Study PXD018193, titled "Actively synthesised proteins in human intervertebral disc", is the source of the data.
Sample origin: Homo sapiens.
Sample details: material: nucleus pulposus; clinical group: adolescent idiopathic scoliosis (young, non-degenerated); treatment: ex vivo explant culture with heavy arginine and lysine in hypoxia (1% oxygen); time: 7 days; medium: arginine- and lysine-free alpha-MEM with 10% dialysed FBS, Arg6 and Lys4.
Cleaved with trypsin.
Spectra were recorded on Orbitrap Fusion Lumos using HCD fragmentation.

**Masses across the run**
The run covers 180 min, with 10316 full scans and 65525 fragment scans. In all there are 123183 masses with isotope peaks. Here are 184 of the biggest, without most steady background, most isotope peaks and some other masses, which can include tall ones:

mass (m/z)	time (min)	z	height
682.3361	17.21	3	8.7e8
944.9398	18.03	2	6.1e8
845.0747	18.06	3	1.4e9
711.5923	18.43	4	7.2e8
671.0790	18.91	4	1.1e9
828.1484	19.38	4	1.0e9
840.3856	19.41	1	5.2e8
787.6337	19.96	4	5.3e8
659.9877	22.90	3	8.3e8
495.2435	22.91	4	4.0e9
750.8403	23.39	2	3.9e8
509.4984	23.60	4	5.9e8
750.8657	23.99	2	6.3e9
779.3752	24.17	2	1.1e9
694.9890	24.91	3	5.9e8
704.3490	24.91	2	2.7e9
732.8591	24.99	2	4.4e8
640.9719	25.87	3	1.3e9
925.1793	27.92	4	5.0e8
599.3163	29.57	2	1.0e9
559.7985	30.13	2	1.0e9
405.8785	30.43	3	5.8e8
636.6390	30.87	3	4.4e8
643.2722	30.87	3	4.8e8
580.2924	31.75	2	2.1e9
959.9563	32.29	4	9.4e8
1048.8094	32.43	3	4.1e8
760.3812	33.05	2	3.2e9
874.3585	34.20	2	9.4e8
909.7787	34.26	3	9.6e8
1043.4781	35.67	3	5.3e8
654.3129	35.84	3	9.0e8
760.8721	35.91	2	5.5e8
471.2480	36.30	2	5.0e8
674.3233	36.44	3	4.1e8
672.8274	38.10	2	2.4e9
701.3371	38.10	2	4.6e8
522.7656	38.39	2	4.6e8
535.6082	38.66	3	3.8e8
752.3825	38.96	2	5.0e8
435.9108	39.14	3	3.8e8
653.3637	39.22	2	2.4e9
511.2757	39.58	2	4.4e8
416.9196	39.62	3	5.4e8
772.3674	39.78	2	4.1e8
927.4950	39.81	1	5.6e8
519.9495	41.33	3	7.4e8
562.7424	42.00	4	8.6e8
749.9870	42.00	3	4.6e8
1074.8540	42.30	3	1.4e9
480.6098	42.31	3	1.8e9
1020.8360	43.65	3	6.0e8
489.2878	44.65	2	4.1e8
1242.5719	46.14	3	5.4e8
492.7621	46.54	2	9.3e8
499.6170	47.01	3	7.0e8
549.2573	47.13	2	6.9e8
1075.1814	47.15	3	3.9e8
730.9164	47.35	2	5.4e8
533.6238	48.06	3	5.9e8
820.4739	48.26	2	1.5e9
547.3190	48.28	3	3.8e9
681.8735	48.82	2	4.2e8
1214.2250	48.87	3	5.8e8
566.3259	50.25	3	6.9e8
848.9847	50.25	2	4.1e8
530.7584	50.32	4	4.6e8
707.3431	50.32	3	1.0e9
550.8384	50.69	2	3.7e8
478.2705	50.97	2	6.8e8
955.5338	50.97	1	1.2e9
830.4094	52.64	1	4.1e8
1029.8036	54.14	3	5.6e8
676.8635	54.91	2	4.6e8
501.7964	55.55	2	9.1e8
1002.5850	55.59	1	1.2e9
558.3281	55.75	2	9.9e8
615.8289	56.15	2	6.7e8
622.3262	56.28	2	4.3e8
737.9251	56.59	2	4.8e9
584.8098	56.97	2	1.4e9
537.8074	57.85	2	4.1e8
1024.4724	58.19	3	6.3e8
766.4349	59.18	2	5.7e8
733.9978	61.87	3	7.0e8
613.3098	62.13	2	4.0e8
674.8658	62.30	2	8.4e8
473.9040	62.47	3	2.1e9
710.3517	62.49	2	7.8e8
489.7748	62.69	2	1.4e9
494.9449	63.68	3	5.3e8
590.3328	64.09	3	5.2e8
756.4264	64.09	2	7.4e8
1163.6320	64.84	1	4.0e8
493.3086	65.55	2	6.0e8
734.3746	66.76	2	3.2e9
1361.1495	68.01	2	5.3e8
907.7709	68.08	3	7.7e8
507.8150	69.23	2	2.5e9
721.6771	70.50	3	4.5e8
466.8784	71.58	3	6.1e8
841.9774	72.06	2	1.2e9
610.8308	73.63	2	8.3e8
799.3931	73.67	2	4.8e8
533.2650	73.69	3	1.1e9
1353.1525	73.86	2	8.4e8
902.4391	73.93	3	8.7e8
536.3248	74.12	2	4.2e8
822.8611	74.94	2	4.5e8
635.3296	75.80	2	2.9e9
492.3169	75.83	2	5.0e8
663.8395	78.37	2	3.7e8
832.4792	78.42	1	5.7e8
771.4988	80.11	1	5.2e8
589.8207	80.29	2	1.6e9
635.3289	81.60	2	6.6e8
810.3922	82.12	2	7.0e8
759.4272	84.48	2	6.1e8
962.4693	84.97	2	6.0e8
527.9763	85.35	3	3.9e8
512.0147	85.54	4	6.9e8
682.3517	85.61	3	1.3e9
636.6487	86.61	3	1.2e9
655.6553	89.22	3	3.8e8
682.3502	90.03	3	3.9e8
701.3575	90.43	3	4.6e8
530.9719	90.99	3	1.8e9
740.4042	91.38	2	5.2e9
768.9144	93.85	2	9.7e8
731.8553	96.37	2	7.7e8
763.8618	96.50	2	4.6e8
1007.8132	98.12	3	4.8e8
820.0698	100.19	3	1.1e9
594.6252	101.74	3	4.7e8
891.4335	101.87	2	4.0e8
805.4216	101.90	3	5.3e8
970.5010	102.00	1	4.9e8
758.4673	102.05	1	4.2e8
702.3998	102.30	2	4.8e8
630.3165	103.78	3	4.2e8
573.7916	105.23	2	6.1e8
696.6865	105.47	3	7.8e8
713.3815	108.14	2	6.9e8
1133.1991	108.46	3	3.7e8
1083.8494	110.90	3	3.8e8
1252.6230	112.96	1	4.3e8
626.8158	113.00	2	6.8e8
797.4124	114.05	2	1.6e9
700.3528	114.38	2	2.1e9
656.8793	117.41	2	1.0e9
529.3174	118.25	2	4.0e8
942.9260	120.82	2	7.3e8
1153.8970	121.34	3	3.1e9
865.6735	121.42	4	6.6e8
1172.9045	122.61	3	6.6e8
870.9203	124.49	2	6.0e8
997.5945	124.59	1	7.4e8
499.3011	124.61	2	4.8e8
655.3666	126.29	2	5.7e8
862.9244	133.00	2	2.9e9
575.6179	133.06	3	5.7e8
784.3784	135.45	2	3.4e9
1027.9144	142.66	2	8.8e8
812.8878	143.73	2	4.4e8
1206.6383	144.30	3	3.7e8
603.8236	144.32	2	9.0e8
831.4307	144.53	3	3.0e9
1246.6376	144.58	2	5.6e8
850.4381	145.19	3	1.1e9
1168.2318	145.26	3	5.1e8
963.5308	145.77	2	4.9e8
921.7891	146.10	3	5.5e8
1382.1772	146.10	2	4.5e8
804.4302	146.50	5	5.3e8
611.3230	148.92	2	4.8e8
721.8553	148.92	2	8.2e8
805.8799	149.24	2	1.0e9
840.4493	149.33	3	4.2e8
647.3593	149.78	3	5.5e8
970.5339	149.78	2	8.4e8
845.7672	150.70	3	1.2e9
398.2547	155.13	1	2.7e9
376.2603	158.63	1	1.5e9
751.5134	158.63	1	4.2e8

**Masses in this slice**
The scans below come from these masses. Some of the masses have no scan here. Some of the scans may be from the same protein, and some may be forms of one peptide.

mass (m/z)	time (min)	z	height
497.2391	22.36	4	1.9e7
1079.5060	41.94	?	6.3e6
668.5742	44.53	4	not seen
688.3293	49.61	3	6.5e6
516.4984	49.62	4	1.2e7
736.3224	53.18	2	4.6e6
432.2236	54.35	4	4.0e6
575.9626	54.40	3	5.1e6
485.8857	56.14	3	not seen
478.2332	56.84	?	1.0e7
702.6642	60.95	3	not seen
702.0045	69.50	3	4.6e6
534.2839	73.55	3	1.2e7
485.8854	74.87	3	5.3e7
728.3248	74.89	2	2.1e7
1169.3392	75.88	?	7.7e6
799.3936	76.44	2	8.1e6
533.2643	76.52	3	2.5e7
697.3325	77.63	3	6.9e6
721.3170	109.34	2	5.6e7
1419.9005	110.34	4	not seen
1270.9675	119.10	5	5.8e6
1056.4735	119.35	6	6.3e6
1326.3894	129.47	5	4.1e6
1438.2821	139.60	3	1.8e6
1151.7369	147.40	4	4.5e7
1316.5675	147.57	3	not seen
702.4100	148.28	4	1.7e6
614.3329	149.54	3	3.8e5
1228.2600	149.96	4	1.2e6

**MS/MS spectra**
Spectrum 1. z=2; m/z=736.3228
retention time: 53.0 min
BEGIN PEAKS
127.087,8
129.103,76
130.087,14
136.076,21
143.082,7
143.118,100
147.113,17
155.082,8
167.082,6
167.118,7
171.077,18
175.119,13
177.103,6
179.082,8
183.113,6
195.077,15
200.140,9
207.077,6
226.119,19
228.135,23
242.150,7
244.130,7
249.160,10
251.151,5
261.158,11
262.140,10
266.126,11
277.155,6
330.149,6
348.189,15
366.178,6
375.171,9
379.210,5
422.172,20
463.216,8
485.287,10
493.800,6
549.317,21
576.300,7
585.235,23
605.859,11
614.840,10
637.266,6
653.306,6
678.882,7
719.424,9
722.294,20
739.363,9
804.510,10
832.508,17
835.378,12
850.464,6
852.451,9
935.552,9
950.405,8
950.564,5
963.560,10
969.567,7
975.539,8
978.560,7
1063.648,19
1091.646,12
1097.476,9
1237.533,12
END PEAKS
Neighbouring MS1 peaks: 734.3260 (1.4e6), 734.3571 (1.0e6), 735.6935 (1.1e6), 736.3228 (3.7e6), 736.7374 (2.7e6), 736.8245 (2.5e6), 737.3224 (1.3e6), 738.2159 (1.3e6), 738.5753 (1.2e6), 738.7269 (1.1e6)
Peak assignments: {"y1 +K": 147.113, "y2 +D": 262.140, "y3 +C[Carbamidomethyl]": 422.172, "y4 +Y": 585.235, "y5 +H": 722.294, "y6 +L": 835.378, "y7 +D": 950.405, "y8 +F": 1097.476, "b2 +[Carbamidomethyl]-LG": 228.135, "b3 +M[Oxidation]": 375.171, "b5 +FD": 637.266, "y1-18": 129.103, "y1-17": 130.087, "y2-18": 244.130, "y10-64": 1237.533, "a1": 143.118, "a2": 200.140, "int. DLH": 366.178, "imm(Y)": 136.076}
ID: [Carbamidomethyl]-LGM[Oxidation]FDLHYC[Carbamidomethyl]DK
Confidence in the match: 0.75
Also possible: another sequence or form, probability 0.25

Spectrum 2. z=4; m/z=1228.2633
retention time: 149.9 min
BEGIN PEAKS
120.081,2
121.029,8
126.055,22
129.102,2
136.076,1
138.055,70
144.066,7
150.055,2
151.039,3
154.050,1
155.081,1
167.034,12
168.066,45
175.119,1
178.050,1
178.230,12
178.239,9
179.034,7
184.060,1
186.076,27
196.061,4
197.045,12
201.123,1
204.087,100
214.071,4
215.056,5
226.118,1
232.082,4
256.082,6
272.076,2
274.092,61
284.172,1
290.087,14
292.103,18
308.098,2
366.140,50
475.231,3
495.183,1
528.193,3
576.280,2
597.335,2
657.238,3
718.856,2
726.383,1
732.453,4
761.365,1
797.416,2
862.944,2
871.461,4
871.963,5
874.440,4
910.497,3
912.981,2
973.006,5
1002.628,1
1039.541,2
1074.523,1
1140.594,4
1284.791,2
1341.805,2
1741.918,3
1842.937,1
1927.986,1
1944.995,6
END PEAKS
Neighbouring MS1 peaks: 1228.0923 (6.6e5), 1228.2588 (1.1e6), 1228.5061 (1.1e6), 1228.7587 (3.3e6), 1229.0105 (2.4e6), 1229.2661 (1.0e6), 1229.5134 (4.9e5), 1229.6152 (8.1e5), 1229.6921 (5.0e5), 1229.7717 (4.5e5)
Peak assignments: {"y2 +HK": 284.172, "y5 +AEI": 597.335, "y6 +E": 726.383, "y7 +A": 797.416, "y8 +L": 910.497, "y9 +E": 1039.541, "y10 +T": 1140.594, "y1-18": 129.102, "oxonium HexNAc fragment": 138.055, "oxonium HexNAc fragment": 144.066, "oxonium HexNAc-2H2O": 168.066, "oxonium HexNAc-H2O": 186.076, "oxonium HexNAc": 204.087, "oxonium NeuAc-H2O": 274.092, "oxonium NeuGc-H2O": 290.087, "oxonium NeuAc": 292.103, "oxonium NeuGc": 308.098, "oxonium HexHexNAc": 366.140, "oxonium Hex2HexNAc": 528.193, "oxonium HexHexNAcNeuAc": 657.238, "Y0(2+)": 871.461, "Y1(2+)": 973.006, "Y0": 1741.918, "Y1": 1944.995, "imm(F)": 120.081, "Y0(2+) isotope": 871.963}
ID: GLGFN[Glycan:HexNAc5Hex6NeuAc3NeuGc1]LTELAEAEIHK
Confidence in the match: 0.90

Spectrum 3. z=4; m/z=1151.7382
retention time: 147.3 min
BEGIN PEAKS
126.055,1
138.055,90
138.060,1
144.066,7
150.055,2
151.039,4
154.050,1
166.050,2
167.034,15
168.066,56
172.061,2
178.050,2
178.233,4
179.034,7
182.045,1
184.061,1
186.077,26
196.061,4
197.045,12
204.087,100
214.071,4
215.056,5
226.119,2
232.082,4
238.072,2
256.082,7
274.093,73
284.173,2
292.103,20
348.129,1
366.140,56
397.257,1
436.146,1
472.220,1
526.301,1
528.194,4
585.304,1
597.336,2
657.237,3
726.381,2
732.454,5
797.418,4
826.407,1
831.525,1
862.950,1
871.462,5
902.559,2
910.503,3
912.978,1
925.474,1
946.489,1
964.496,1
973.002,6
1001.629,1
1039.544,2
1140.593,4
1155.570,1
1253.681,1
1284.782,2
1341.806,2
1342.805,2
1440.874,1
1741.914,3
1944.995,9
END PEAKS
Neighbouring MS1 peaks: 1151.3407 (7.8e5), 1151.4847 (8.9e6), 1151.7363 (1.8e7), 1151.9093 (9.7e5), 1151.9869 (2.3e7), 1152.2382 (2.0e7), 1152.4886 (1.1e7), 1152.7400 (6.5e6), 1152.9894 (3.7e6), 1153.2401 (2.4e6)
Peak assignments: {"y2 +HK": 284.173, "y3 +I": 397.257, "y4 +E": 526.301, "y5 +A": 597.336, "y6 +E": 726.381, "y7 +A": 797.418, "y8 +L": 910.503, "y9 +E": 1039.544, "y10 +T": 1140.593, "y11 +L": 1253.681, "b5-17": 472.220, "b6-17": 585.304, "oxonium HexNAc fragment": 138.055, "oxonium HexNAc fragment": 144.066, "oxonium HexNAc-2H2O": 168.066, "oxonium HexNAc-H2O": 186.077, "oxonium HexNAc": 204.087, "oxonium NeuAc-H2O": 274.093, "oxonium NeuAc": 292.103, "oxonium HexHexNAc": 366.140, "oxonium Hex2HexNAc": 528.194, "oxonium HexHexNAcNeuAc": 657.237, "Y0(2+)": 871.462, "Y1(2+)": 973.002, "Y3(2+)": 1155.570, "Y0": 1741.914, "Y1": 1944.995}
ID: GLGFN[Glycan:HexNAc5Hex6NeuAc3]LTELAEAEIHK at M+1
Confidence in the match: 0.90

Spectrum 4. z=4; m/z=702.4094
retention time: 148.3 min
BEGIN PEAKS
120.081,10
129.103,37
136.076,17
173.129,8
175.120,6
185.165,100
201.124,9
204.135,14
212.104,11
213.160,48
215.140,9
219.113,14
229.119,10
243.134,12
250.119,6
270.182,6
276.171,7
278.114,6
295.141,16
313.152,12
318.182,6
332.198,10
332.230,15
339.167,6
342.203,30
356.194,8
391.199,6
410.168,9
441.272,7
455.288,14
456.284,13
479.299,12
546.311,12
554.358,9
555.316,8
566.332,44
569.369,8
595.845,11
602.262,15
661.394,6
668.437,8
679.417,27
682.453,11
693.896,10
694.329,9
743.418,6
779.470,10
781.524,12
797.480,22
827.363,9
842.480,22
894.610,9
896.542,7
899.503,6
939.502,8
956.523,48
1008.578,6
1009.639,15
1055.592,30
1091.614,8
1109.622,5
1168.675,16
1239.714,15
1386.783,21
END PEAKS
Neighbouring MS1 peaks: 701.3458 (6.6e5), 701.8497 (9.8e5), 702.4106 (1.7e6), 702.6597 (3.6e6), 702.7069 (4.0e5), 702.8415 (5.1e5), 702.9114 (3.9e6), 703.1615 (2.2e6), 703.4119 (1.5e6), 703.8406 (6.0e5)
Peak assignments: {"y2 +GK": 204.135, "y3 +K": 332.230, "y4 +F": 479.299, "y5 +S": 566.332, "y6 +I": 679.417, "y7 +Y": 842.480, "y8 +N": 956.523, "y9 +V": 1055.592, "y10 +L": 1168.675, "y11 +A": 1239.714, "y12 +F": 1386.783, "y12(2+)": 693.896, "y16(2+)": 899.503, "b2 +IV": 213.160, "b3 +E": 342.203, "b4 +L": 455.288, "b5 +V": 554.358, "b6 +K": 682.453, "b7 +V": 781.524, "b8 +L": 894.610, "b9 +D": 1009.639, "b12(2+) +PNT": 661.394, "y1-18": 129.103, "y8-17": 939.502, "a2": 185.165, "int. TV-28": 173.129, "int. TV": 201.124, "int. PN": 212.104, "int. EL-28": 215.140, "int. FA": 219.113, "int. VE": 229.119, "int. EL": 243.134, "int. NY-28": 250.119, "int. FK": 276.171, "int. NY": 278.114, "int. PNT-18": 295.141, "int. PNT": 313.152, "int. VFA": 318.182, "int. FAL": 332.198, "int. NYI": 391.199, "int. VELV": 441.272, "int. KVLD": 456.284, "imm(F)": 120.081, "imm(Y)": 136.076}
ID: IVELVKVLDPNTVFALVNYISFKGK
Confidence in the match: 0.99

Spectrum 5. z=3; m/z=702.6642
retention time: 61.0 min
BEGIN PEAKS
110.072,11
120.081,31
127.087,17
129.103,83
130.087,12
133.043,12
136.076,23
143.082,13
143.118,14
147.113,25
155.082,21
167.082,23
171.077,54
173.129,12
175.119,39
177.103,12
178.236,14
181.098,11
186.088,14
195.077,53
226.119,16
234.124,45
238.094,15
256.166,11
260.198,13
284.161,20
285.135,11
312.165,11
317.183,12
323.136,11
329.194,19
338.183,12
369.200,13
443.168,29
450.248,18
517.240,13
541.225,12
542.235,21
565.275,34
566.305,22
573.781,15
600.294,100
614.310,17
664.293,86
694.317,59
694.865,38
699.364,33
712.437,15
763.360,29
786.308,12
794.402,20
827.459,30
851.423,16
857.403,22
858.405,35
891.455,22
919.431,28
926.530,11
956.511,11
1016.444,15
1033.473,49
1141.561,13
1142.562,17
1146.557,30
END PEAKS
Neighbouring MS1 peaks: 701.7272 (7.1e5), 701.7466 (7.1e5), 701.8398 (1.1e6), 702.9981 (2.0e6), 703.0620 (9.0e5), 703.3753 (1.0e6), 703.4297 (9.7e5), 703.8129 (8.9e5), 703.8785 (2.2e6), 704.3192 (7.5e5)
Peak assignments: {"y1 +R": 175.119, "y5": 664.293, "y6 +V": 763.360, "y7 +K": 891.455, "b3 +[Carbamyl]-DFH": 443.168, "b4 +V": 542.235, "b6 +DE": 786.308, "y5-64": 600.294, "y6-64": 699.364, "y7-64": 827.459, "y8-64": 926.530, "imm(H)": 110.072, "imm(F)": 120.081}
ID: [Carbamyl]-DFHVDEQTTVKVPM[Oxidation]MNR
Confidence in the match: 0.15
Also possible: [Carbamyl]-DFHVDEQTTVKVPMM[Oxidation]NR, probability 0.15; another sequence or form, probability 0.70
Same sequence; the site is what is uncertain.

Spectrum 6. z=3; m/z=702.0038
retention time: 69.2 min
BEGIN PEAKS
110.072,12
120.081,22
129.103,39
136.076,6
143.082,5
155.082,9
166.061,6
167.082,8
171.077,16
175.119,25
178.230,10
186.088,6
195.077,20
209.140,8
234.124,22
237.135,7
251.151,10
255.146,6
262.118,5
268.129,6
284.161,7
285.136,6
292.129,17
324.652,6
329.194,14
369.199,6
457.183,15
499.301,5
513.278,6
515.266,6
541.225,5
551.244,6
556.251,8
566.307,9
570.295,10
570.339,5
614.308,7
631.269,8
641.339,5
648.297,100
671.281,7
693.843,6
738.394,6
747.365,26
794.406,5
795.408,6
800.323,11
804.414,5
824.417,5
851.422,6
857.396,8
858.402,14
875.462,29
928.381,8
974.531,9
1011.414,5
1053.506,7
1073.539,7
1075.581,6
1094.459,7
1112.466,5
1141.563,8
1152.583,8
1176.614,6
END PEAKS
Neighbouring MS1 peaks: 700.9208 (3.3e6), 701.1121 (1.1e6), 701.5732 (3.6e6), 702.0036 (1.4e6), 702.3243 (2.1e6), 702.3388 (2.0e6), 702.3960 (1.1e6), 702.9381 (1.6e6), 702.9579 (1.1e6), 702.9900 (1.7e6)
Peak assignments: {"y1 +R": 175.119, "y4 +MMN": 551.244, "y5 +P": 648.297, "y5(2+)": 324.652, "y6 +V": 747.365, "y7 +K": 875.462, "y8 +V": 974.531, "y9 +T": 1075.581, "y10 +T": 1176.614, "y14(2+)": 824.417, "b3 +[Carbamidomethyl]-DFH": 457.183, "b4 +V": 556.251, "b5 +D": 671.281, "b6 +E": 800.323, "b7 +Q": 928.381, "y5-17": 631.269, "b8-18": 1011.414, "b9-18": 1112.466, "a2": 292.129, "int. HV-28": 209.140, "int. HV": 237.135, "int. FH": 285.136, "imm(H)": 110.072, "imm(F)": 120.081}
ID: [Carbamidomethyl]-DFHVDEQTTVKVPMMNR
Confidence in the match: 0.40
Also possible: DFH[Carbamidomethyl]VDEQTTVKVPMMNR, probability 0.30; another sequence or form, probability 0.30
Same sequence; the site is what is uncertain.

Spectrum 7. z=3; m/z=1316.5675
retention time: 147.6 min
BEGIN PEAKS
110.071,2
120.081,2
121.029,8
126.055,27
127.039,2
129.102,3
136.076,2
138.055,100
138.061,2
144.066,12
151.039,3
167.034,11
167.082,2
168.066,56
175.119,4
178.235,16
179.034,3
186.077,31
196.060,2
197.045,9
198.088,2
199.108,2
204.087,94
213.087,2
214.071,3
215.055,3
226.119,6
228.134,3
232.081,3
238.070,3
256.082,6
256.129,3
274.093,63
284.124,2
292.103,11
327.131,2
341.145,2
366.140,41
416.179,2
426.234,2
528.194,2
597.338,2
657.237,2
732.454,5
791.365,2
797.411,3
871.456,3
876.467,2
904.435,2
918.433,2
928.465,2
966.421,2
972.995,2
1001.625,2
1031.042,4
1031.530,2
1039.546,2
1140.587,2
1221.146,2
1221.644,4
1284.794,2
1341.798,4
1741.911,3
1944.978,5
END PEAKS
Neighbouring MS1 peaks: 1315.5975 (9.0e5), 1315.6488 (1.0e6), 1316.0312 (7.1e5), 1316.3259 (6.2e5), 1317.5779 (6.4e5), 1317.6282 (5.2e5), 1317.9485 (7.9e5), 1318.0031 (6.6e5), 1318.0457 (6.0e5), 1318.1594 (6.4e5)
Peak assignments: {"y5": 597.338, "y7 +AE": 797.411, "y9 +EL": 1039.546, "y10 +T": 1140.587, "b3 +GLG": 228.134, "y1-18": 129.102, "b9-17": 928.465, "oxonium HexNAc fragment": 138.055, "oxonium HexNAc fragment": 144.066, "oxonium HexNAc-2H2O": 168.066, "oxonium HexNAc-H2O": 186.077, "oxonium HexNAc": 204.087, "oxonium NeuAc-H2O": 274.093, "oxonium NeuAc": 292.103, "oxonium HexHexNAc": 366.140, "oxonium Hex2HexNAc": 528.194, "oxonium HexHexNAcNeuAc": 657.237, "Y0(2+)": 871.456, "Y1(2+)": 972.995, "Y0": 1741.911, "Y1": 1944.978, "imm(H)": 110.071, "imm(F)": 120.081}
ID: GLGFN[Glycan:HexNAc4Hex5NeuAc2]LTELAEAEIHK at M+1
Confidence in the match: 0.90

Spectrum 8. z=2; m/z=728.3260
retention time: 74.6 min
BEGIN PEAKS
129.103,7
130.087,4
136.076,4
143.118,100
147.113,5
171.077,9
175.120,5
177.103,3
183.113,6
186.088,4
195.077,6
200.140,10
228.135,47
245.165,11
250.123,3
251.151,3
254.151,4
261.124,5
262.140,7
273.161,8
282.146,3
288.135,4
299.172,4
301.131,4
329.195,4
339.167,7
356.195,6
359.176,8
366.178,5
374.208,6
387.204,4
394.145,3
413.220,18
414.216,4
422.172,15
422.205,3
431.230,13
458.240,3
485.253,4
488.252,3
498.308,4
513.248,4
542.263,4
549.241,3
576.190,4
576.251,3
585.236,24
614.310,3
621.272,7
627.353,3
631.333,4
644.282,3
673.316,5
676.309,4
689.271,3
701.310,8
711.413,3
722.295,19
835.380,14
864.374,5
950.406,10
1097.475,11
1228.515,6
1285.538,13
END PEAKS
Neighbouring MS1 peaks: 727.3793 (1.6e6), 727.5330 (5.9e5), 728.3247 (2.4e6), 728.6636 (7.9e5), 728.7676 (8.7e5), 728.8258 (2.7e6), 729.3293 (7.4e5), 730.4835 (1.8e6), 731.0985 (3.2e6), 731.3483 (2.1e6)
Peak assignments: {"y1 +K": 147.113, "y2 +D": 262.140, "y3 +C[Carbamidomethyl]": 422.172, "y4 +Y": 585.236, "y5 +H": 722.295, "y6 +L": 835.380, "y7 +D": 950.406, "y8 +F": 1097.475, "y8(2+)": 549.241, "y9 +M": 1228.515, "y10 +G": 1285.538, "b2 +[Carbamidomethyl]-LG": 228.135, "b3 +M": 359.176, "b5 +FD": 621.272, "y1-18": 129.103, "y1-17": 130.087, "a1": 143.118, "a2": 200.140, "int. LH": 251.151, "int. HY": 301.131, "int. DLH": 366.178, "int. MFD": 394.145, "int. LHY": 414.216, "int. FDLH": 513.248, "int. HYC[Carbamidomethyl]D": 576.190, "imm(Y)": 136.076}
ID: [Carbamidomethyl]-LGMFDLHYC[Carbamidomethyl]DK
Confidence in the match: 0.85
Also possible: another sequence or form, probability 0.15

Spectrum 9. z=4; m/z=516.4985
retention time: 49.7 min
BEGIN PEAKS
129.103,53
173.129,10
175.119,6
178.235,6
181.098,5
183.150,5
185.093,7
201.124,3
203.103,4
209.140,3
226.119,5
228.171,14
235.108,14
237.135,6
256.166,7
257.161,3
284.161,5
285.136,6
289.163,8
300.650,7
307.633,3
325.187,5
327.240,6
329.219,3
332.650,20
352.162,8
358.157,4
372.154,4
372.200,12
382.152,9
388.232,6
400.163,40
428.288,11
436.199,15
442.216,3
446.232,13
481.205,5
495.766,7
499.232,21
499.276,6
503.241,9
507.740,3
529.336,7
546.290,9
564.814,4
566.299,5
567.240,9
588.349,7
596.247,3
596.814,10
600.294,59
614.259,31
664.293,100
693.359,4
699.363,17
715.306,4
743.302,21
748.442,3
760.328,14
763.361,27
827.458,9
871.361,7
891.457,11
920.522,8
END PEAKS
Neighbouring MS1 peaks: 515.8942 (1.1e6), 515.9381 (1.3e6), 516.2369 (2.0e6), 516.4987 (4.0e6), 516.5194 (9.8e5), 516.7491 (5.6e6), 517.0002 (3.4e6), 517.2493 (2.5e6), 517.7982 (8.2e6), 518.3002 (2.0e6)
Peak assignments: {"y1 +R": 175.119, "y2 +N": 289.163, "y3 +M[Oxidation]": 436.199, "y4 +M": 567.240, "y5 +P": 664.293, "y5(2+)": 332.650, "y6 +V": 763.361, "y7 +K": 891.457, "y7(2+)": 446.232, "y8(2+) +V": 495.766, "y9(2+) +T": 546.290, "y10(2+) +T": 596.814, "b3 +DFH": 400.163, "b4 +V": 499.232, "b5 +D": 614.259, "b5(2+)": 307.633, "b6 +E": 743.302, "b6(2+)": 372.154, "b7 +Q": 871.361, "y3-64": 372.200, "y4-64": 503.241, "y5-64": 600.294, "y5-64(2+)": 300.650, "y6-64": 699.363, "y7-64": 827.458, "y10-64(2+)": 564.814, "b3-18": 382.152, "b5-18": 596.247, "a2": 235.108, "a6": 715.306, "int. TV-28": 173.129, "int. TT-18": 185.093, "int. TV": 201.124, "int. TT": 203.103, "int. HV-28": 209.140, "int. VK": 228.171, "int. HV": 237.135, "int. FH": 285.136, "int. VKV": 327.240, "int. TVK": 329.219, "int. HVD": 352.162, "int. TVKV": 428.288, "int. HVDE": 481.205}
ID: DFHVDEQTTVKVPMM[Oxidation]NR
Confidence in the match: 0.90
Also possible: DFHVDEQTTVKVPM[Oxidation]MNR, probability 0.05
Same sequence; the site is what is uncertain.

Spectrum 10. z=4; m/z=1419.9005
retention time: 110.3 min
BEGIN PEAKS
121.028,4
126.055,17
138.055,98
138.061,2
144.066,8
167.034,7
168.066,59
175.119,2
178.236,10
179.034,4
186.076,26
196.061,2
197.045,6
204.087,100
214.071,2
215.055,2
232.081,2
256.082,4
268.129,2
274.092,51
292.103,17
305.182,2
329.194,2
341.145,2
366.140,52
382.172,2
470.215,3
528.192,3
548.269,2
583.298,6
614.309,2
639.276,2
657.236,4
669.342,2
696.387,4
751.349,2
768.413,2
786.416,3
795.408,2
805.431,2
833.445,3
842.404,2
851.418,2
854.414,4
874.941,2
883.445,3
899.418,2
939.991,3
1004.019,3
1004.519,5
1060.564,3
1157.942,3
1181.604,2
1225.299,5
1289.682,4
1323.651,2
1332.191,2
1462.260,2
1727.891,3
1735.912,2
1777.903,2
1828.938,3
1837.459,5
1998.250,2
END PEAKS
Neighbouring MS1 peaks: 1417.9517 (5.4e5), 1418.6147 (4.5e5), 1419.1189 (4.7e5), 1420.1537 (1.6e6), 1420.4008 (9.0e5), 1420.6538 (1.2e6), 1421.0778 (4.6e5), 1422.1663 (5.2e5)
Peak assignments: {"y3 +SAK": 305.182, "y5 +NE": 548.269, "b4": 470.215, "b5 +L": 583.298, "b6 +L": 696.387, "b7 +H": 833.445, "b11": 1289.682, "b15(2+)": 883.445, "b16(2+) +L": 939.991, "b17(2+) +Q": 1004.019, "b18(2+) +L": 1060.564, "b24(2+)": 1332.191, "b26(2+) +FI": 1462.260, "b15-17(2+)": 874.941, "b21-17(2+)": 1181.604, "oxonium HexNAc fragment": 138.055, "oxonium HexNAc fragment": 144.066, "oxonium HexNAc-2H2O": 168.066, "oxonium HexNAc-H2O": 186.076, "oxonium HexNAc": 204.087, "oxonium NeuAc-H2O": 274.092, "oxonium NeuAc": 292.103, "oxonium HexHexNAc": 366.140, "oxonium Hex2HexNAc": 528.192, "oxonium HexHexNAcNeuAc": 657.236, "Y1(3+)": 1225.299, "Y0(2+)": 1735.912, "Y1(2+)": 1837.459, "b17(2+) isotope": 1004.519}
ID: GFQHLLHTLNQPNHQLQLTTGNGLFIN[Glycan:HexNAc4Hex5NeuAc2]ESAK at M+1
Confidence in the match: 0.90

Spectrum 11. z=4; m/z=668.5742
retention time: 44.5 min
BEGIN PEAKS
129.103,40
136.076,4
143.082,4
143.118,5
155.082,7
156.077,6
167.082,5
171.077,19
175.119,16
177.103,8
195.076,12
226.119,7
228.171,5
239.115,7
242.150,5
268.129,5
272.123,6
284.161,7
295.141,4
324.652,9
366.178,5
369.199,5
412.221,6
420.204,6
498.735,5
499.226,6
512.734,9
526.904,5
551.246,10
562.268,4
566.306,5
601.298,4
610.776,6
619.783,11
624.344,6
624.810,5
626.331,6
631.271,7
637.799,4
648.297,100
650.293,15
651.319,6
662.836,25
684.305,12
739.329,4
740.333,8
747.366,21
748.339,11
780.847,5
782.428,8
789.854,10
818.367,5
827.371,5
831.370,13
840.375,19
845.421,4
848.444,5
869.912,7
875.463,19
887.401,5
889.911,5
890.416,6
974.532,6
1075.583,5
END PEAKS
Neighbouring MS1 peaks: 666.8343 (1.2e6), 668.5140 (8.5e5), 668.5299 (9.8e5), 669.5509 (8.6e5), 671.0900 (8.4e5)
Peak assignments: {"y1 +R": 175.119, "y3 +MN": 420.204, "y4 +M": 551.246, "y5 +P": 648.297, "y5(2+)": 324.652, "y6 +V": 747.366, "y7 +K": 875.463, "y8 +V": 974.532, "y9 +T": 1075.583, "b2 +HT": 239.115, "b6": 740.333, "b7 +F": 887.401, "b8(2+) +H": 512.734, "b9(2+) +V": 562.268, "b10(2+) +D": 619.783, "b11(2+) +E": 684.305, "b12(2+) +Q": 748.339, "b12(3+)": 499.226, "y5-17": 631.271, "b10-18(2+)": 610.776, "b12-18(2+)": 739.329, "b13-18(2+)": 789.854, "b14-18(2+)": 840.375, "b15-18(2+)": 889.911, "int. VK": 228.171, "b15-18(2+) isotope": 890.416}
ID: HTTERDFHVDEQTTVKVPMMNR
Confidence in the match: 0.99

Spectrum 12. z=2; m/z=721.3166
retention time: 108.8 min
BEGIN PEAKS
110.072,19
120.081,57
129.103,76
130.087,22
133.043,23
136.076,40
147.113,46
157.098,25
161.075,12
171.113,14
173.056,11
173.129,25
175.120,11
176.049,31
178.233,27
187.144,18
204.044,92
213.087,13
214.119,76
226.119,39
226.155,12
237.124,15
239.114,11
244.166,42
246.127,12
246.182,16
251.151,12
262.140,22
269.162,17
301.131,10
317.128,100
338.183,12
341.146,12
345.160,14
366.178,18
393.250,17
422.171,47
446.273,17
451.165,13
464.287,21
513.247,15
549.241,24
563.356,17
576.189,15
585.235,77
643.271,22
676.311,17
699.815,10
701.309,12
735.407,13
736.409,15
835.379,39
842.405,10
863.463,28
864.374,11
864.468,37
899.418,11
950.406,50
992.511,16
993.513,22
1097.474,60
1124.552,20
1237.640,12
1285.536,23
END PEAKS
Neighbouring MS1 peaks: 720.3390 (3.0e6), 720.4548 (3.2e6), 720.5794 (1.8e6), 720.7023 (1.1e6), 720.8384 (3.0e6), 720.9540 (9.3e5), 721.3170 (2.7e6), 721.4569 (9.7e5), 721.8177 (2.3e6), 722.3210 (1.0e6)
Compared with scan 8, this peptide measures about 14.02 Da lighter. Recurring here: scan 8's y2, y3, y4, y6, y7, y8, y8(2+) and y10. Moved by the same mass: scan 8's b2 to 214.119, b3 to 345.160.
Peak assignments: {"y1 +K": 147.113, "y2 +D": 262.140, "y3 +C[Carbamidomethyl]": 422.171, "y4 +Y": 585.235, "y6 +LH": 835.379, "y7 +D": 950.406, "y8 +F": 1097.474, "y8(2+)": 549.241, "y10 +GM": 1285.536, "y10(2+)": 643.271, "b1 +[Carbamyl]-L": 157.098, "b2 +G": 214.119, "b3 +M": 345.160, "y1-17": 130.087, "a1": 129.103, "int. LH": 251.151, "int. HY": 301.131, "int. DLH": 366.178, "int. GMFD": 451.165, "int. FDLH": 513.247, "int. HYC[Carbamidomethyl]D": 576.189, "imm(H)": 110.072, "imm(F)": 120.081, "imm(C(cam))": 133.043, "imm(Y)": 136.076}
ID: [Carbamyl]-LGMFDLHYC[Carbamidomethyl]DK
Confidence in the match: 0.85
Also possible: another sequence or form, probability 0.15

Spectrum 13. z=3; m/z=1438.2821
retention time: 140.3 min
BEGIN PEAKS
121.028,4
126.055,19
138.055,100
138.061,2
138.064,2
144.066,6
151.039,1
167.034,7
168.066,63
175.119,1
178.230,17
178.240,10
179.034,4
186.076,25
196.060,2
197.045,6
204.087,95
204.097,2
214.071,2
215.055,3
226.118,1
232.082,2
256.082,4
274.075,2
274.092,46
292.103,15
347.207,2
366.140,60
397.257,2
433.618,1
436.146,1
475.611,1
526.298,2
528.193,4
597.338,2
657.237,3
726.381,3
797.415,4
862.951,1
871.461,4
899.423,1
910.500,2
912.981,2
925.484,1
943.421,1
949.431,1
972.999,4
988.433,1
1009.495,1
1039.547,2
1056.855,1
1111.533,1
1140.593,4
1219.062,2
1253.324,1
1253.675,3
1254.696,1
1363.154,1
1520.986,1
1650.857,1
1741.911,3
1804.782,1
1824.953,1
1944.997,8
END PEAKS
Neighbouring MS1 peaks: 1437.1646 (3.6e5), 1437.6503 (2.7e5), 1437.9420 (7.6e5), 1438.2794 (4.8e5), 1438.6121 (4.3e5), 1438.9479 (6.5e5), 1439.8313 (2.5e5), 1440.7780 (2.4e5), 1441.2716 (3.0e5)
Peak assignments: {"y3 +IHK": 397.257, "y4 +E": 526.298, "y5 +A": 597.338, "y6 +E": 726.381, "y7 +A": 797.415, "y8 +L": 910.500, "y9 +E": 1039.547, "y10 +T": 1140.593, "y11 +L": 1253.675, "oxonium HexNAc fragment": 138.055, "oxonium HexNAc fragment": 144.066, "oxonium HexNAc-2H2O": 168.066, "oxonium HexNAc-H2O": 186.076, "oxonium HexNAc": 204.087, "oxonium NeuAc-H2O": 274.092, "oxonium NeuAc": 292.103, "oxonium HexHexNAc": 366.140, "oxonium Hex2HexNAc": 528.193, "oxonium HexHexNAcNeuAc": 657.237, "Y0(2+)": 871.461, "Y1(2+)": 972.999, "Y0": 1741.911, "Y1": 1944.997}
ID: GLGFN[Glycan:HexNAc5Hex6NeuAc2]LTELAEAEIHK at M+1
Confidence in the match: 0.90

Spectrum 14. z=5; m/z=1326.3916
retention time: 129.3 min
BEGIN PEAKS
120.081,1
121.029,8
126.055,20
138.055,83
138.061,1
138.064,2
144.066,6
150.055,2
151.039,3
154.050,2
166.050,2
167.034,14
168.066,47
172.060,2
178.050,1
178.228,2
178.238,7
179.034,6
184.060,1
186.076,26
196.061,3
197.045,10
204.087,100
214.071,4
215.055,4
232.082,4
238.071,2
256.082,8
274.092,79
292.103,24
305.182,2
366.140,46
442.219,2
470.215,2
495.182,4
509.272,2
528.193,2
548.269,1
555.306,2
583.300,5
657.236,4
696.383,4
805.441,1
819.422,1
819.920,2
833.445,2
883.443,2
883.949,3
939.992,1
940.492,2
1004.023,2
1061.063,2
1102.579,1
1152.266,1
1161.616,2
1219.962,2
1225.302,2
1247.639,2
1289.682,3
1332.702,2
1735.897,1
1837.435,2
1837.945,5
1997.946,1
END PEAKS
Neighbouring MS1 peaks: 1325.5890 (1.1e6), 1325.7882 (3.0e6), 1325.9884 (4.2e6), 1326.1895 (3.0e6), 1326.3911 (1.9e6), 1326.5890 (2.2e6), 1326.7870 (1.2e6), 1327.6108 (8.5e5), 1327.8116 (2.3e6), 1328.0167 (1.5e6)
Peak assignments: {"y3 +SAK": 305.182, "y5 +NE": 548.269, "b4": 470.215, "b5 +L": 583.300, "b6 +L": 696.383, "b7 +H": 833.445, "b10 +TLN": 1161.616, "b11 +Q": 1289.682, "b14(2+) +PNH": 819.422, "b15(2+) +Q": 883.443, "b16(2+) +L": 939.992, "b17(2+) +Q": 1004.023, "b19-17(2+)": 1102.579, "a4": 442.219, "a5": 555.306, "oxonium HexNAc fragment": 138.055, "oxonium HexNAc fragment": 144.066, "oxonium HexNAc-2H2O": 168.066, "oxonium HexNAc-H2O": 186.076, "oxonium HexNAc": 204.087, "oxonium HexHexNAc": 366.140, "oxonium Hex2HexNAc": 528.193, "Y1(3+)": 1225.302, "Y0(2+)": 1735.897, "Y1(2+)": 1837.435, "imm(F)": 120.081, "b14(2+) isotope": 819.920, "b15(2+) isotope": 883.949, "b16(2+) isotope": 940.492, "Y1(2+) isotope": 1837.945}
ID: GFQHLLHTLNQPNHQLQLTTGNGLFINESAK with an N-glycan of about 3156 Da, composition not settled, taking the precursor as the M+1 isotope peak
Confidence in the match: 0.90

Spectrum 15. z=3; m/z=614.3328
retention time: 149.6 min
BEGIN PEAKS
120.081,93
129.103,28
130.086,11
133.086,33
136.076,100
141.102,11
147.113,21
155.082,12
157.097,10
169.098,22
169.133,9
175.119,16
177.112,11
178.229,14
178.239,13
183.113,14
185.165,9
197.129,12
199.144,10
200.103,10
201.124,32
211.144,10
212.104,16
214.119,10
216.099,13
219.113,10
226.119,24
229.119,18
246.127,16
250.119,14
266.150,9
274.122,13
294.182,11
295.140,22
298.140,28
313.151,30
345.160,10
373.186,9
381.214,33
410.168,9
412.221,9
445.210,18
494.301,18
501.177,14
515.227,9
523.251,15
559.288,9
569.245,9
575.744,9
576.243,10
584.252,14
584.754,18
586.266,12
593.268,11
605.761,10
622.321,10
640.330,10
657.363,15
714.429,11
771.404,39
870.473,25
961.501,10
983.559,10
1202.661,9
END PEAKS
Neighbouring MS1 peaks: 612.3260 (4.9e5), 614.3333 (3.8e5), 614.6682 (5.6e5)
Peak assignments: {"y1 +K": 147.113, "y2 +F": 294.182, "y3 +S": 381.214, "y4 +I": 494.301, "y5 +Y": 657.363, "y6 +N": 771.404, "y7 +V": 870.473, "y8 +L": 983.559, "b2 +LD": 229.119, "b6": 640.330, "y1-18": 129.103, "y1-17": 130.086, "b5-18": 523.251, "b6-18": 622.321, "a2": 201.124, "int. PN": 212.104, "int. VN": 214.119, "int. NT": 216.099, "int. FA": 219.113, "int. PNT-18": 295.140, "int. PNT": 313.151, "int. PNTV": 412.221, "int. PNTVF": 559.288, "imm(F)": 120.081, "imm(Y)": 136.076}
ID: LDPNTVFALVNYISFK
Confidence in the match: 0.99

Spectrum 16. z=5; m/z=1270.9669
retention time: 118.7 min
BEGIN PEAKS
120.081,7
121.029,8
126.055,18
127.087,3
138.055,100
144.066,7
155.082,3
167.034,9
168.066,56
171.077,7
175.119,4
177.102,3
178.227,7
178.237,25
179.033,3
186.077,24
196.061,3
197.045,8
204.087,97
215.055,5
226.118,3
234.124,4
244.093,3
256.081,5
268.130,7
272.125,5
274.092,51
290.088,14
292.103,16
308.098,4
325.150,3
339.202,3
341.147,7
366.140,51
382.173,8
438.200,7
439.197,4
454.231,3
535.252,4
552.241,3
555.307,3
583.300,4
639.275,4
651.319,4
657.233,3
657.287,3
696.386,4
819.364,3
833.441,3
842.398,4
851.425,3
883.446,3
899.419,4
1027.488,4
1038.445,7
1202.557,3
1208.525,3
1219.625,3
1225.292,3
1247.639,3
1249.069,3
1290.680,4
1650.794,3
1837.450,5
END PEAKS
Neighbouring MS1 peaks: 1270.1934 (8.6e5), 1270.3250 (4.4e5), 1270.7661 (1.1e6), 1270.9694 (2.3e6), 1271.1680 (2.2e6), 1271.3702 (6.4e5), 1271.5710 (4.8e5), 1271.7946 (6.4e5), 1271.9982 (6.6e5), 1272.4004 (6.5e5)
Peak assignments: none
ID: no reliable match

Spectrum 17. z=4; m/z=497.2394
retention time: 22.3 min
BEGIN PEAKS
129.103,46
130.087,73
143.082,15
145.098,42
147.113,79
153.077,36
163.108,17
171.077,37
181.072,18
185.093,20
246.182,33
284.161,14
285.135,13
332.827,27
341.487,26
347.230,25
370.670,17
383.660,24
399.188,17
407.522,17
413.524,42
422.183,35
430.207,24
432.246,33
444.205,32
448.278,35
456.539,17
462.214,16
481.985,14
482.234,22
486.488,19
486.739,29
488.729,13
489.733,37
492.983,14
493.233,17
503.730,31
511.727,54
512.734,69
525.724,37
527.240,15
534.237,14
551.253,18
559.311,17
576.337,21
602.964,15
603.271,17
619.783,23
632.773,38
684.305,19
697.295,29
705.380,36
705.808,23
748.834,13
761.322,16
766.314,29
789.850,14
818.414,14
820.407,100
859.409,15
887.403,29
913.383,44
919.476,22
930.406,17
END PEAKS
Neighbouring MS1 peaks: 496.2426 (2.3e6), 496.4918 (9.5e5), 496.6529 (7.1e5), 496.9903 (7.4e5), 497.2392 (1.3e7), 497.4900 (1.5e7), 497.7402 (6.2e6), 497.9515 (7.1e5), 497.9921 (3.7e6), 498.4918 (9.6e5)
Peak assignments: {"y1 +K": 147.113, "y2 +V": 246.182, "y3 +T": 347.230, "y4 +T": 448.278, "y5 +Q": 576.337, "y6 +E": 705.380, "y7 +D": 820.407, "y8 +V": 919.476, "b1 +[Carbamyl]-H": 181.072, "b7": 930.406, "b8(2+) +H": 534.237, "b11(2+) +VDE": 705.808, "y1-18": 129.103, "y1-17": 130.087, "y5-17": 559.311, "b6-17": 766.314, "b6-17(2+)": 383.660, "b7-17": 913.383, "b8-17(2+)": 525.724, "b10-17(2+)": 632.773, "b11-17(2+)": 697.295, "b12-17(2+)": 761.322, "a1": 153.077, "precursor-17(4+)": 492.983, "int. FH": 285.135, "precursor-17(4+) isotope": 493.233}
ID: [Carbamyl]-HTTERDFHVDEQTTVK
Confidence in the match: 0.75
Also possible: another sequence or form, probability 0.25

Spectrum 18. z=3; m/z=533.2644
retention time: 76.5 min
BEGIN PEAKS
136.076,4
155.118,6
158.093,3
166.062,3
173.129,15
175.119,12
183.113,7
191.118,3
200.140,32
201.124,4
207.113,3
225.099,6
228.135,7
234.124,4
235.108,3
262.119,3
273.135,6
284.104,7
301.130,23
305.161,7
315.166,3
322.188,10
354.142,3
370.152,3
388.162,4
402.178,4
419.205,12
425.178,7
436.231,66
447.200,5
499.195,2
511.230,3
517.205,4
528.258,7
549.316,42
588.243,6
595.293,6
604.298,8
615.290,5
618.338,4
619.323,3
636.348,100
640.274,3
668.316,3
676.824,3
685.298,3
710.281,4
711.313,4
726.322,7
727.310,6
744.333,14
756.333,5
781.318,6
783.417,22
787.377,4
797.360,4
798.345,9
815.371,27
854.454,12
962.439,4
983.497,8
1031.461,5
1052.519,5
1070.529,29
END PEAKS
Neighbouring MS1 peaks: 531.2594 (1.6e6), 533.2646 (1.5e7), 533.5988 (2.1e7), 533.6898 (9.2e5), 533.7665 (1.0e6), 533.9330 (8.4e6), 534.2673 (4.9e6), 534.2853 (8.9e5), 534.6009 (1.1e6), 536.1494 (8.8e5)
Peak assignments: {"y1 +R": 175.119, "y2 +F": 322.188, "y3 +N": 436.231, "y4 +I": 549.316, "y5 +S": 636.348, "y6 +F": 783.417, "y7 +A": 854.454, "y8 +E": 983.497, "y9 +S": 1070.529, "y10(2+) +H": 604.298, "b2 +NL": 228.135, "b4 +YH": 528.258, "b5 +S": 615.290, "b6 +E": 744.333, "b7 +A": 815.371, "b8 +F": 962.439, "y1-17": 158.093, "y2-17": 305.161, "y3-17": 419.205, "y5-18": 618.338, "y5-17": 619.323, "y9-18": 1052.519, "y10-18(2+)": 595.293, "y11-18(2+)": 676.824, "b4-17": 511.230, "b6-18": 726.322, "b6-17": 727.310, "b7-18": 797.360, "b7-17": 798.345, "b9-18": 1031.461, "a2": 200.140, "a7": 787.377, "int. SI-28": 173.129, "int. SI-18": 183.113, "int. SI": 201.124, "int. FS-28": 207.113, "int. HS": 225.099, "int. NF-28": 234.124, "int. FS": 235.108, "int. NF": 262.119, "int. YH-28": 273.135, "int. YH": 301.130, "int. SIN": 315.166, "int. HSE": 354.142, "int. YHS-18": 370.152, "int. YHS": 388.162, "int. HSEA": 425.178, "int. YHSE": 517.205, "imm(Y)": 136.076}
ID: NLYHSEAFSINFR
Confidence in the match: 0.99

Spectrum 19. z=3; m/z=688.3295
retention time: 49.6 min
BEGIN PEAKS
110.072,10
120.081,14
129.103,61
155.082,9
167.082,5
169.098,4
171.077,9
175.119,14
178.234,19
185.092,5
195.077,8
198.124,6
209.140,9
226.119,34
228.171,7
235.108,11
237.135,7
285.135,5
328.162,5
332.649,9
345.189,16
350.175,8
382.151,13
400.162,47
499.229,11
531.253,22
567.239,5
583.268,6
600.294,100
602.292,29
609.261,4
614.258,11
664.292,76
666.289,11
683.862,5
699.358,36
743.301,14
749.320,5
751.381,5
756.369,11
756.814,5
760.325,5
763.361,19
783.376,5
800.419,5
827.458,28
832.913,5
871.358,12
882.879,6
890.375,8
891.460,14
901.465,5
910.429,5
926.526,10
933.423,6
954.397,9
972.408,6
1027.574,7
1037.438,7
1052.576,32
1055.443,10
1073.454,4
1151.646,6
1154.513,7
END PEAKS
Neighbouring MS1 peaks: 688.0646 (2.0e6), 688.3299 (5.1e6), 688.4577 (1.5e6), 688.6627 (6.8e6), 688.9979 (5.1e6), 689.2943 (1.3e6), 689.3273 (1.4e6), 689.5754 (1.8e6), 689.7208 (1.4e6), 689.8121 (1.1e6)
Same neutral mass as scan 9, in a different charge state and at about the same time. A modification may sit on another residue here, which would move the fragments between the two sites. Shared peaks include that scan's b6, b7, y1, y4, y5, y5(2+), y6 and y7.
Peak assignments: {"y1 +R": 175.119, "y4 +M[Oxidation]MN": 567.239, "y5 +P": 664.292, "y5(2+)": 332.649, "y6 +V": 763.361, "y7 +K": 891.460, "b3 +DFH": 400.162, "b4 +V": 499.229, "b5 +D": 614.258, "b6 +E": 743.301, "b7 +Q": 871.358, "b8 +T": 972.408, "b9 +T": 1073.454, "y5-64": 600.294, "y6-64": 699.358, "y7-64": 827.458, "y8-64": 926.526, "y9-64": 1027.574, "b3-18": 382.151, "b8-18": 954.397, "b9-18": 1055.443, "b10-18": 1154.513, "a2": 235.108, "imm(H)": 110.072, "imm(F)": 120.081}
ID: DFHVDEQTTVKVPM[Oxidation]MNR
Confidence in the match: 0.50
Also possible: DFHVDEQTTVKVPMM[Oxidation]NR, probability 0.45
Same sequence; the site is what is uncertain.

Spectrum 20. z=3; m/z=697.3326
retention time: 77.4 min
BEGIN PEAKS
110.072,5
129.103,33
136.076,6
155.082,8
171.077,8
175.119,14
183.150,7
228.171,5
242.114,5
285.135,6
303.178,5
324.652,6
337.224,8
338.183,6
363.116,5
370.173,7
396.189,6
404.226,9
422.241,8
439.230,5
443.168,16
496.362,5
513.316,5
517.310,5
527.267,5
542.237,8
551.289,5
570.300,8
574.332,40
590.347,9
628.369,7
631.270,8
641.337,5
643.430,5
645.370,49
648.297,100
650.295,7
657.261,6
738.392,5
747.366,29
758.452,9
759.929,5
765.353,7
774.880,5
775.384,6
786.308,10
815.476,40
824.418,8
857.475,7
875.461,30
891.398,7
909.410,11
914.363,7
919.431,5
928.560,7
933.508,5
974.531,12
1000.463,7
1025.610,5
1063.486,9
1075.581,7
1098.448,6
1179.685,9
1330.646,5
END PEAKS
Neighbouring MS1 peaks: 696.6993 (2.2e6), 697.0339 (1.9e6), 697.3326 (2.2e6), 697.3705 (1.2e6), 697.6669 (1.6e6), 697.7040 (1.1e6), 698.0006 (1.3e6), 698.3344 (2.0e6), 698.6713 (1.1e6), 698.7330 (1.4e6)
Relative to scan 11, this peptide measures about 581.29 Da lighter. Recurring here: that scan's y1, y5, y5(2+), y6, y7, y8 and y9.
Peak assignments: {"y1 +R": 175.119, "y5": 648.297, "y5(2+)": 324.652, "y6 +V": 747.366, "y7 +K": 875.461, "y8 +V": 974.531, "y9 +T": 1075.581, "y13(2+)": 774.880, "y14(2+) +V": 824.418, "b3 +[Carbamyl]-DFH": 443.168, "b4 +V": 542.237, "b5 +D": 657.261, "b6 +E": 786.308, "b7 +Q": 914.363, "y5-17": 631.270, "b9-18": 1098.448, "imm(H)": 110.072, "y13(2+) isotope": 775.384}
ID: [Carbamyl]-DFHVDEQTTVKVPMMNR
Confidence in the match: 0.65
Also possible: another sequence or form, probability 0.35

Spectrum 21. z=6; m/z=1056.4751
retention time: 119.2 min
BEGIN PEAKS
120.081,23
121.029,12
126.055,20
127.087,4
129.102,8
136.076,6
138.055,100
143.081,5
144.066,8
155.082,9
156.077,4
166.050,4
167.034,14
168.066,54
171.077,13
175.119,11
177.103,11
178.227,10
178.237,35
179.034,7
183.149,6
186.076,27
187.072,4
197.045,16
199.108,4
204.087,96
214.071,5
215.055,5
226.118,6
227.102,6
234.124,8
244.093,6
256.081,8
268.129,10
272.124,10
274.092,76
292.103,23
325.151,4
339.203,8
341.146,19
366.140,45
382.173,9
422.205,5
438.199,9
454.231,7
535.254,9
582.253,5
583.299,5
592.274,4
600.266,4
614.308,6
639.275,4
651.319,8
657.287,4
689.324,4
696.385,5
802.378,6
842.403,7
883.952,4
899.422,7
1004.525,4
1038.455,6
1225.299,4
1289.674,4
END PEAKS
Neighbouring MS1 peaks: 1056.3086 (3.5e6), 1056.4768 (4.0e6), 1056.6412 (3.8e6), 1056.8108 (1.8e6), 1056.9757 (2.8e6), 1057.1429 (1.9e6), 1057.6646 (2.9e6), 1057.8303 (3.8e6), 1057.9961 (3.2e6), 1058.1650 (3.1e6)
Peak assignments: none
ID: unassigned

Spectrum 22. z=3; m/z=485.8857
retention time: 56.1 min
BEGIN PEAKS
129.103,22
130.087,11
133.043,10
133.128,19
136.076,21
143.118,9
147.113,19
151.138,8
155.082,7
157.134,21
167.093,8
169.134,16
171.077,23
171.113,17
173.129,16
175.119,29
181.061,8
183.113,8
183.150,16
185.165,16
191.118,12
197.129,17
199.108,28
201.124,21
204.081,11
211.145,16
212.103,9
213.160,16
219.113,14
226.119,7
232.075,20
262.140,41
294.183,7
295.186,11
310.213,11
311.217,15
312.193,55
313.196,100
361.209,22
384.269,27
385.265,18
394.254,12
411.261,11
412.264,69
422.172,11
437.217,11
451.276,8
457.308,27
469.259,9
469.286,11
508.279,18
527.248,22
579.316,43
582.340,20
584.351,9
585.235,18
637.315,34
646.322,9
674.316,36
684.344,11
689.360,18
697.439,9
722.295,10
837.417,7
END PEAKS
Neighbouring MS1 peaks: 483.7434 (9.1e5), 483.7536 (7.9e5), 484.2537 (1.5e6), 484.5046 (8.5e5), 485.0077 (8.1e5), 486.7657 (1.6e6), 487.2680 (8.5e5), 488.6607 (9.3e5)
Peak assignments: {"y1 +K": 147.113, "y2 +D": 262.140, "y3 +C[Carbamidomethyl]": 422.172, "y4 +Y": 585.235, "y5 +H": 722.295, "b1 +[Carbamidomethyl]-L": 171.113, "y1-18": 129.103, "y1-17": 130.087, "a1": 143.118, "imm(C(cam))": 133.043, "imm(Y)": 136.076}
ID: [Carbamidomethyl]-LGMFDLHYC[Carbamidomethyl]DK
Confidence in the match: 0.25
Also possible: LGMFD[Carbamidomethyl]LHYC[Carbamidomethyl]DK, probability 0.05; another sequence or form, probability 0.70
Same sequence; the site is what is uncertain.

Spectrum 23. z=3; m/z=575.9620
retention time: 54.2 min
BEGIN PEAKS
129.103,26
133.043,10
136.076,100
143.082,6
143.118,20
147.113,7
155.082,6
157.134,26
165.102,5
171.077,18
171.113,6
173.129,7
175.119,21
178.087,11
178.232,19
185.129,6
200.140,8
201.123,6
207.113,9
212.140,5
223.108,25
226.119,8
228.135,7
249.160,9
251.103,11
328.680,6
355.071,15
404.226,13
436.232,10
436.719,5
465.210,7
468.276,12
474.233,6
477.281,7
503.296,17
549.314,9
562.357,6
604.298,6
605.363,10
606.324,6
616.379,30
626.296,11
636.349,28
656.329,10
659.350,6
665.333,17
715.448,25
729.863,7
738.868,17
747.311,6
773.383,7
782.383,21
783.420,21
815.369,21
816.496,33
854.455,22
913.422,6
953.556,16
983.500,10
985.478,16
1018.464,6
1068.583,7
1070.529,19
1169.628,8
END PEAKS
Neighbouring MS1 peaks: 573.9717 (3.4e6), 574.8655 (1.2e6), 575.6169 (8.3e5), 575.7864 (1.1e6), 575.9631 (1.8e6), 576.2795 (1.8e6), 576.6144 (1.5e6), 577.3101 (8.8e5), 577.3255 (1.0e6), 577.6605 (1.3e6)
Against scan 18, the neutral mass is about 128.09 Da heavier. Recurring here: scan 18's y3, y4, y5, y6, y7, y8, y9 and y10(2+).
Peak assignments: {"y1 +R": 175.119, "y3 +NF": 436.232, "y4 +I": 549.314, "y5 +S": 636.349, "y6 +F": 783.420, "y7 +A": 854.455, "y8 +E": 983.500, "y9 +S": 1070.529, "y10(2+) +H": 604.298, "b5(2+)": 328.680, "b7(2+) +SE": 436.719, "b2-17": 226.119, "imm(Y)": 136.076}
ID: KNLYHSEAFSINFR
Confidence in the match: 0.99

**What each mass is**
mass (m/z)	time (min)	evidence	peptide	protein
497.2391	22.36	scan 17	[Carbamyl]-HTTERDFHVDEQTTVK (uncertain)	SERPINA1 of Bos taurus, a contaminant, if the peptide is right
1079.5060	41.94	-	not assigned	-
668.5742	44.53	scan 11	HTTERDFHVDEQTTVKVPMMNR	SERPINA1 of Bos taurus, a contaminant
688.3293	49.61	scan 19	DFHVDEQTTVKVPM[Oxidation]MNR (site uncertain)	SERPINA1 of Bos taurus, a contaminant
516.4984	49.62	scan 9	DFHVDEQTTVKVPMM[Oxidation]NR (site uncertain)	SERPINA1 of Bos taurus, a contaminant
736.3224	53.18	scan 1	[Carbamidomethyl]-LGM[Oxidation]FDLHYC[Carbamidomethyl]DK (uncertain)	SERPINA1 of Bos taurus, a contaminant, if the peptide is right
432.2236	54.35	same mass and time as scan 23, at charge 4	KNLYHSEAFSINFR	SERPINA1 of Bos taurus, a contaminant
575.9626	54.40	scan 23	KNLYHSEAFSINFR	SERPINA1 of Bos taurus, a contaminant
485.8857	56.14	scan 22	[Carbamidomethyl]-LGMFDLHYC[Carbamidomethyl]DK (only a guess)	SERPINA1 of Bos taurus, a contaminant, if the peptide is right
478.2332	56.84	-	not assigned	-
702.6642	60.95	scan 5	[Carbamyl]-DFHVDEQTTVKVPM[Oxidation]MNR (only a guess)	SERPINA1 of Bos taurus, a contaminant, if the peptide is right
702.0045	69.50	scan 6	[Carbamidomethyl]-DFHVDEQTTVKVPMMNR (only a guess)	SERPINA1 of Bos taurus, a contaminant, if the peptide is right
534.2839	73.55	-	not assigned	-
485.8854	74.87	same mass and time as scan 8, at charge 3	[Carbamidomethyl]-LGMFDLHYC[Carbamidomethyl]DK	SERPINA1 of Bos taurus, a contaminant
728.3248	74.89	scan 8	[Carbamidomethyl]-LGMFDLHYC[Carbamidomethyl]DK	SERPINA1 of Bos taurus, a contaminant
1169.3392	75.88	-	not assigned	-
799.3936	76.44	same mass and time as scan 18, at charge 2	NLYHSEAFSINFR	SERPINA1 of Bos taurus, a contaminant
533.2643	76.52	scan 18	NLYHSEAFSINFR	SERPINA1 of Bos taurus, a contaminant
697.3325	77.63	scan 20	[Carbamyl]-DFHVDEQTTVKVPMMNR (uncertain)	SERPINA1 of Bos taurus, a contaminant, if the peptide is right
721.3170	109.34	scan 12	[Carbamyl]-LGMFDLHYC[Carbamidomethyl]DK	SERPINA1 of Bos taurus, a contaminant
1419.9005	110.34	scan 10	GFQHLLHTLNQPNHQLQLTTGNGLFIN[Glycan:HexNAc4Hex5NeuAc2]ESAK at M+1	SERPINA1 of Bos taurus, a contaminant
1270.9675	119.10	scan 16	not assigned	-
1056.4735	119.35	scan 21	not assigned	-
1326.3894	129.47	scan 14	GFQHLLHTLNQPNHQLQLTTGNGLFINESAK carrying about 3156 Da of N-glycan of unsettled composition, taking the precursor as the M+1 isotope peak	SERPINA1 of Bos taurus, a contaminant
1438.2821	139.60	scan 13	GLGFN[Glycan:HexNAc5Hex6NeuAc2]LTELAEAEIHK at M+1	SERPINA1 of Bos taurus, a contaminant
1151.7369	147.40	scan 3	GLGFN[Glycan:HexNAc5Hex6NeuAc3]LTELAEAEIHK at M+1	SERPINA1 of Bos taurus, a contaminant
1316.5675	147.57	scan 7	GLGFN[Glycan:HexNAc4Hex5NeuAc2]LTELAEAEIHK at M+1	SERPINA1 of Bos taurus, a contaminant
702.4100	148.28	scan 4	IVELVKVLDPNTVFALVNYISFKGK	SERPINA1 of Bos taurus, a contaminant
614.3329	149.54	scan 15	LDPNTVFALVNYISFK	SERPINA1 of Bos taurus, a contaminant
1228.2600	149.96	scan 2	GLGFN[Glycan:HexNAc5Hex6NeuAc3NeuGc1]LTELAEAEIHK	SERPINA1 of Bos taurus, a contaminant

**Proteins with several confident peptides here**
- Scans 2, 3, 4, 7, 8, 9, 10, 11, 12, 13, 14, 15, 18, 19 and 23: 9 peptides of Alpha-1-antiproteinase (SERPINA1, P34955, Bos taurus), a common contaminant. These scans cover residues 101-147, 157-170, 191-215 and 224-256 of its 416 residues. Scans 1, 5, 6, 17, 20 and 22 may belong here too.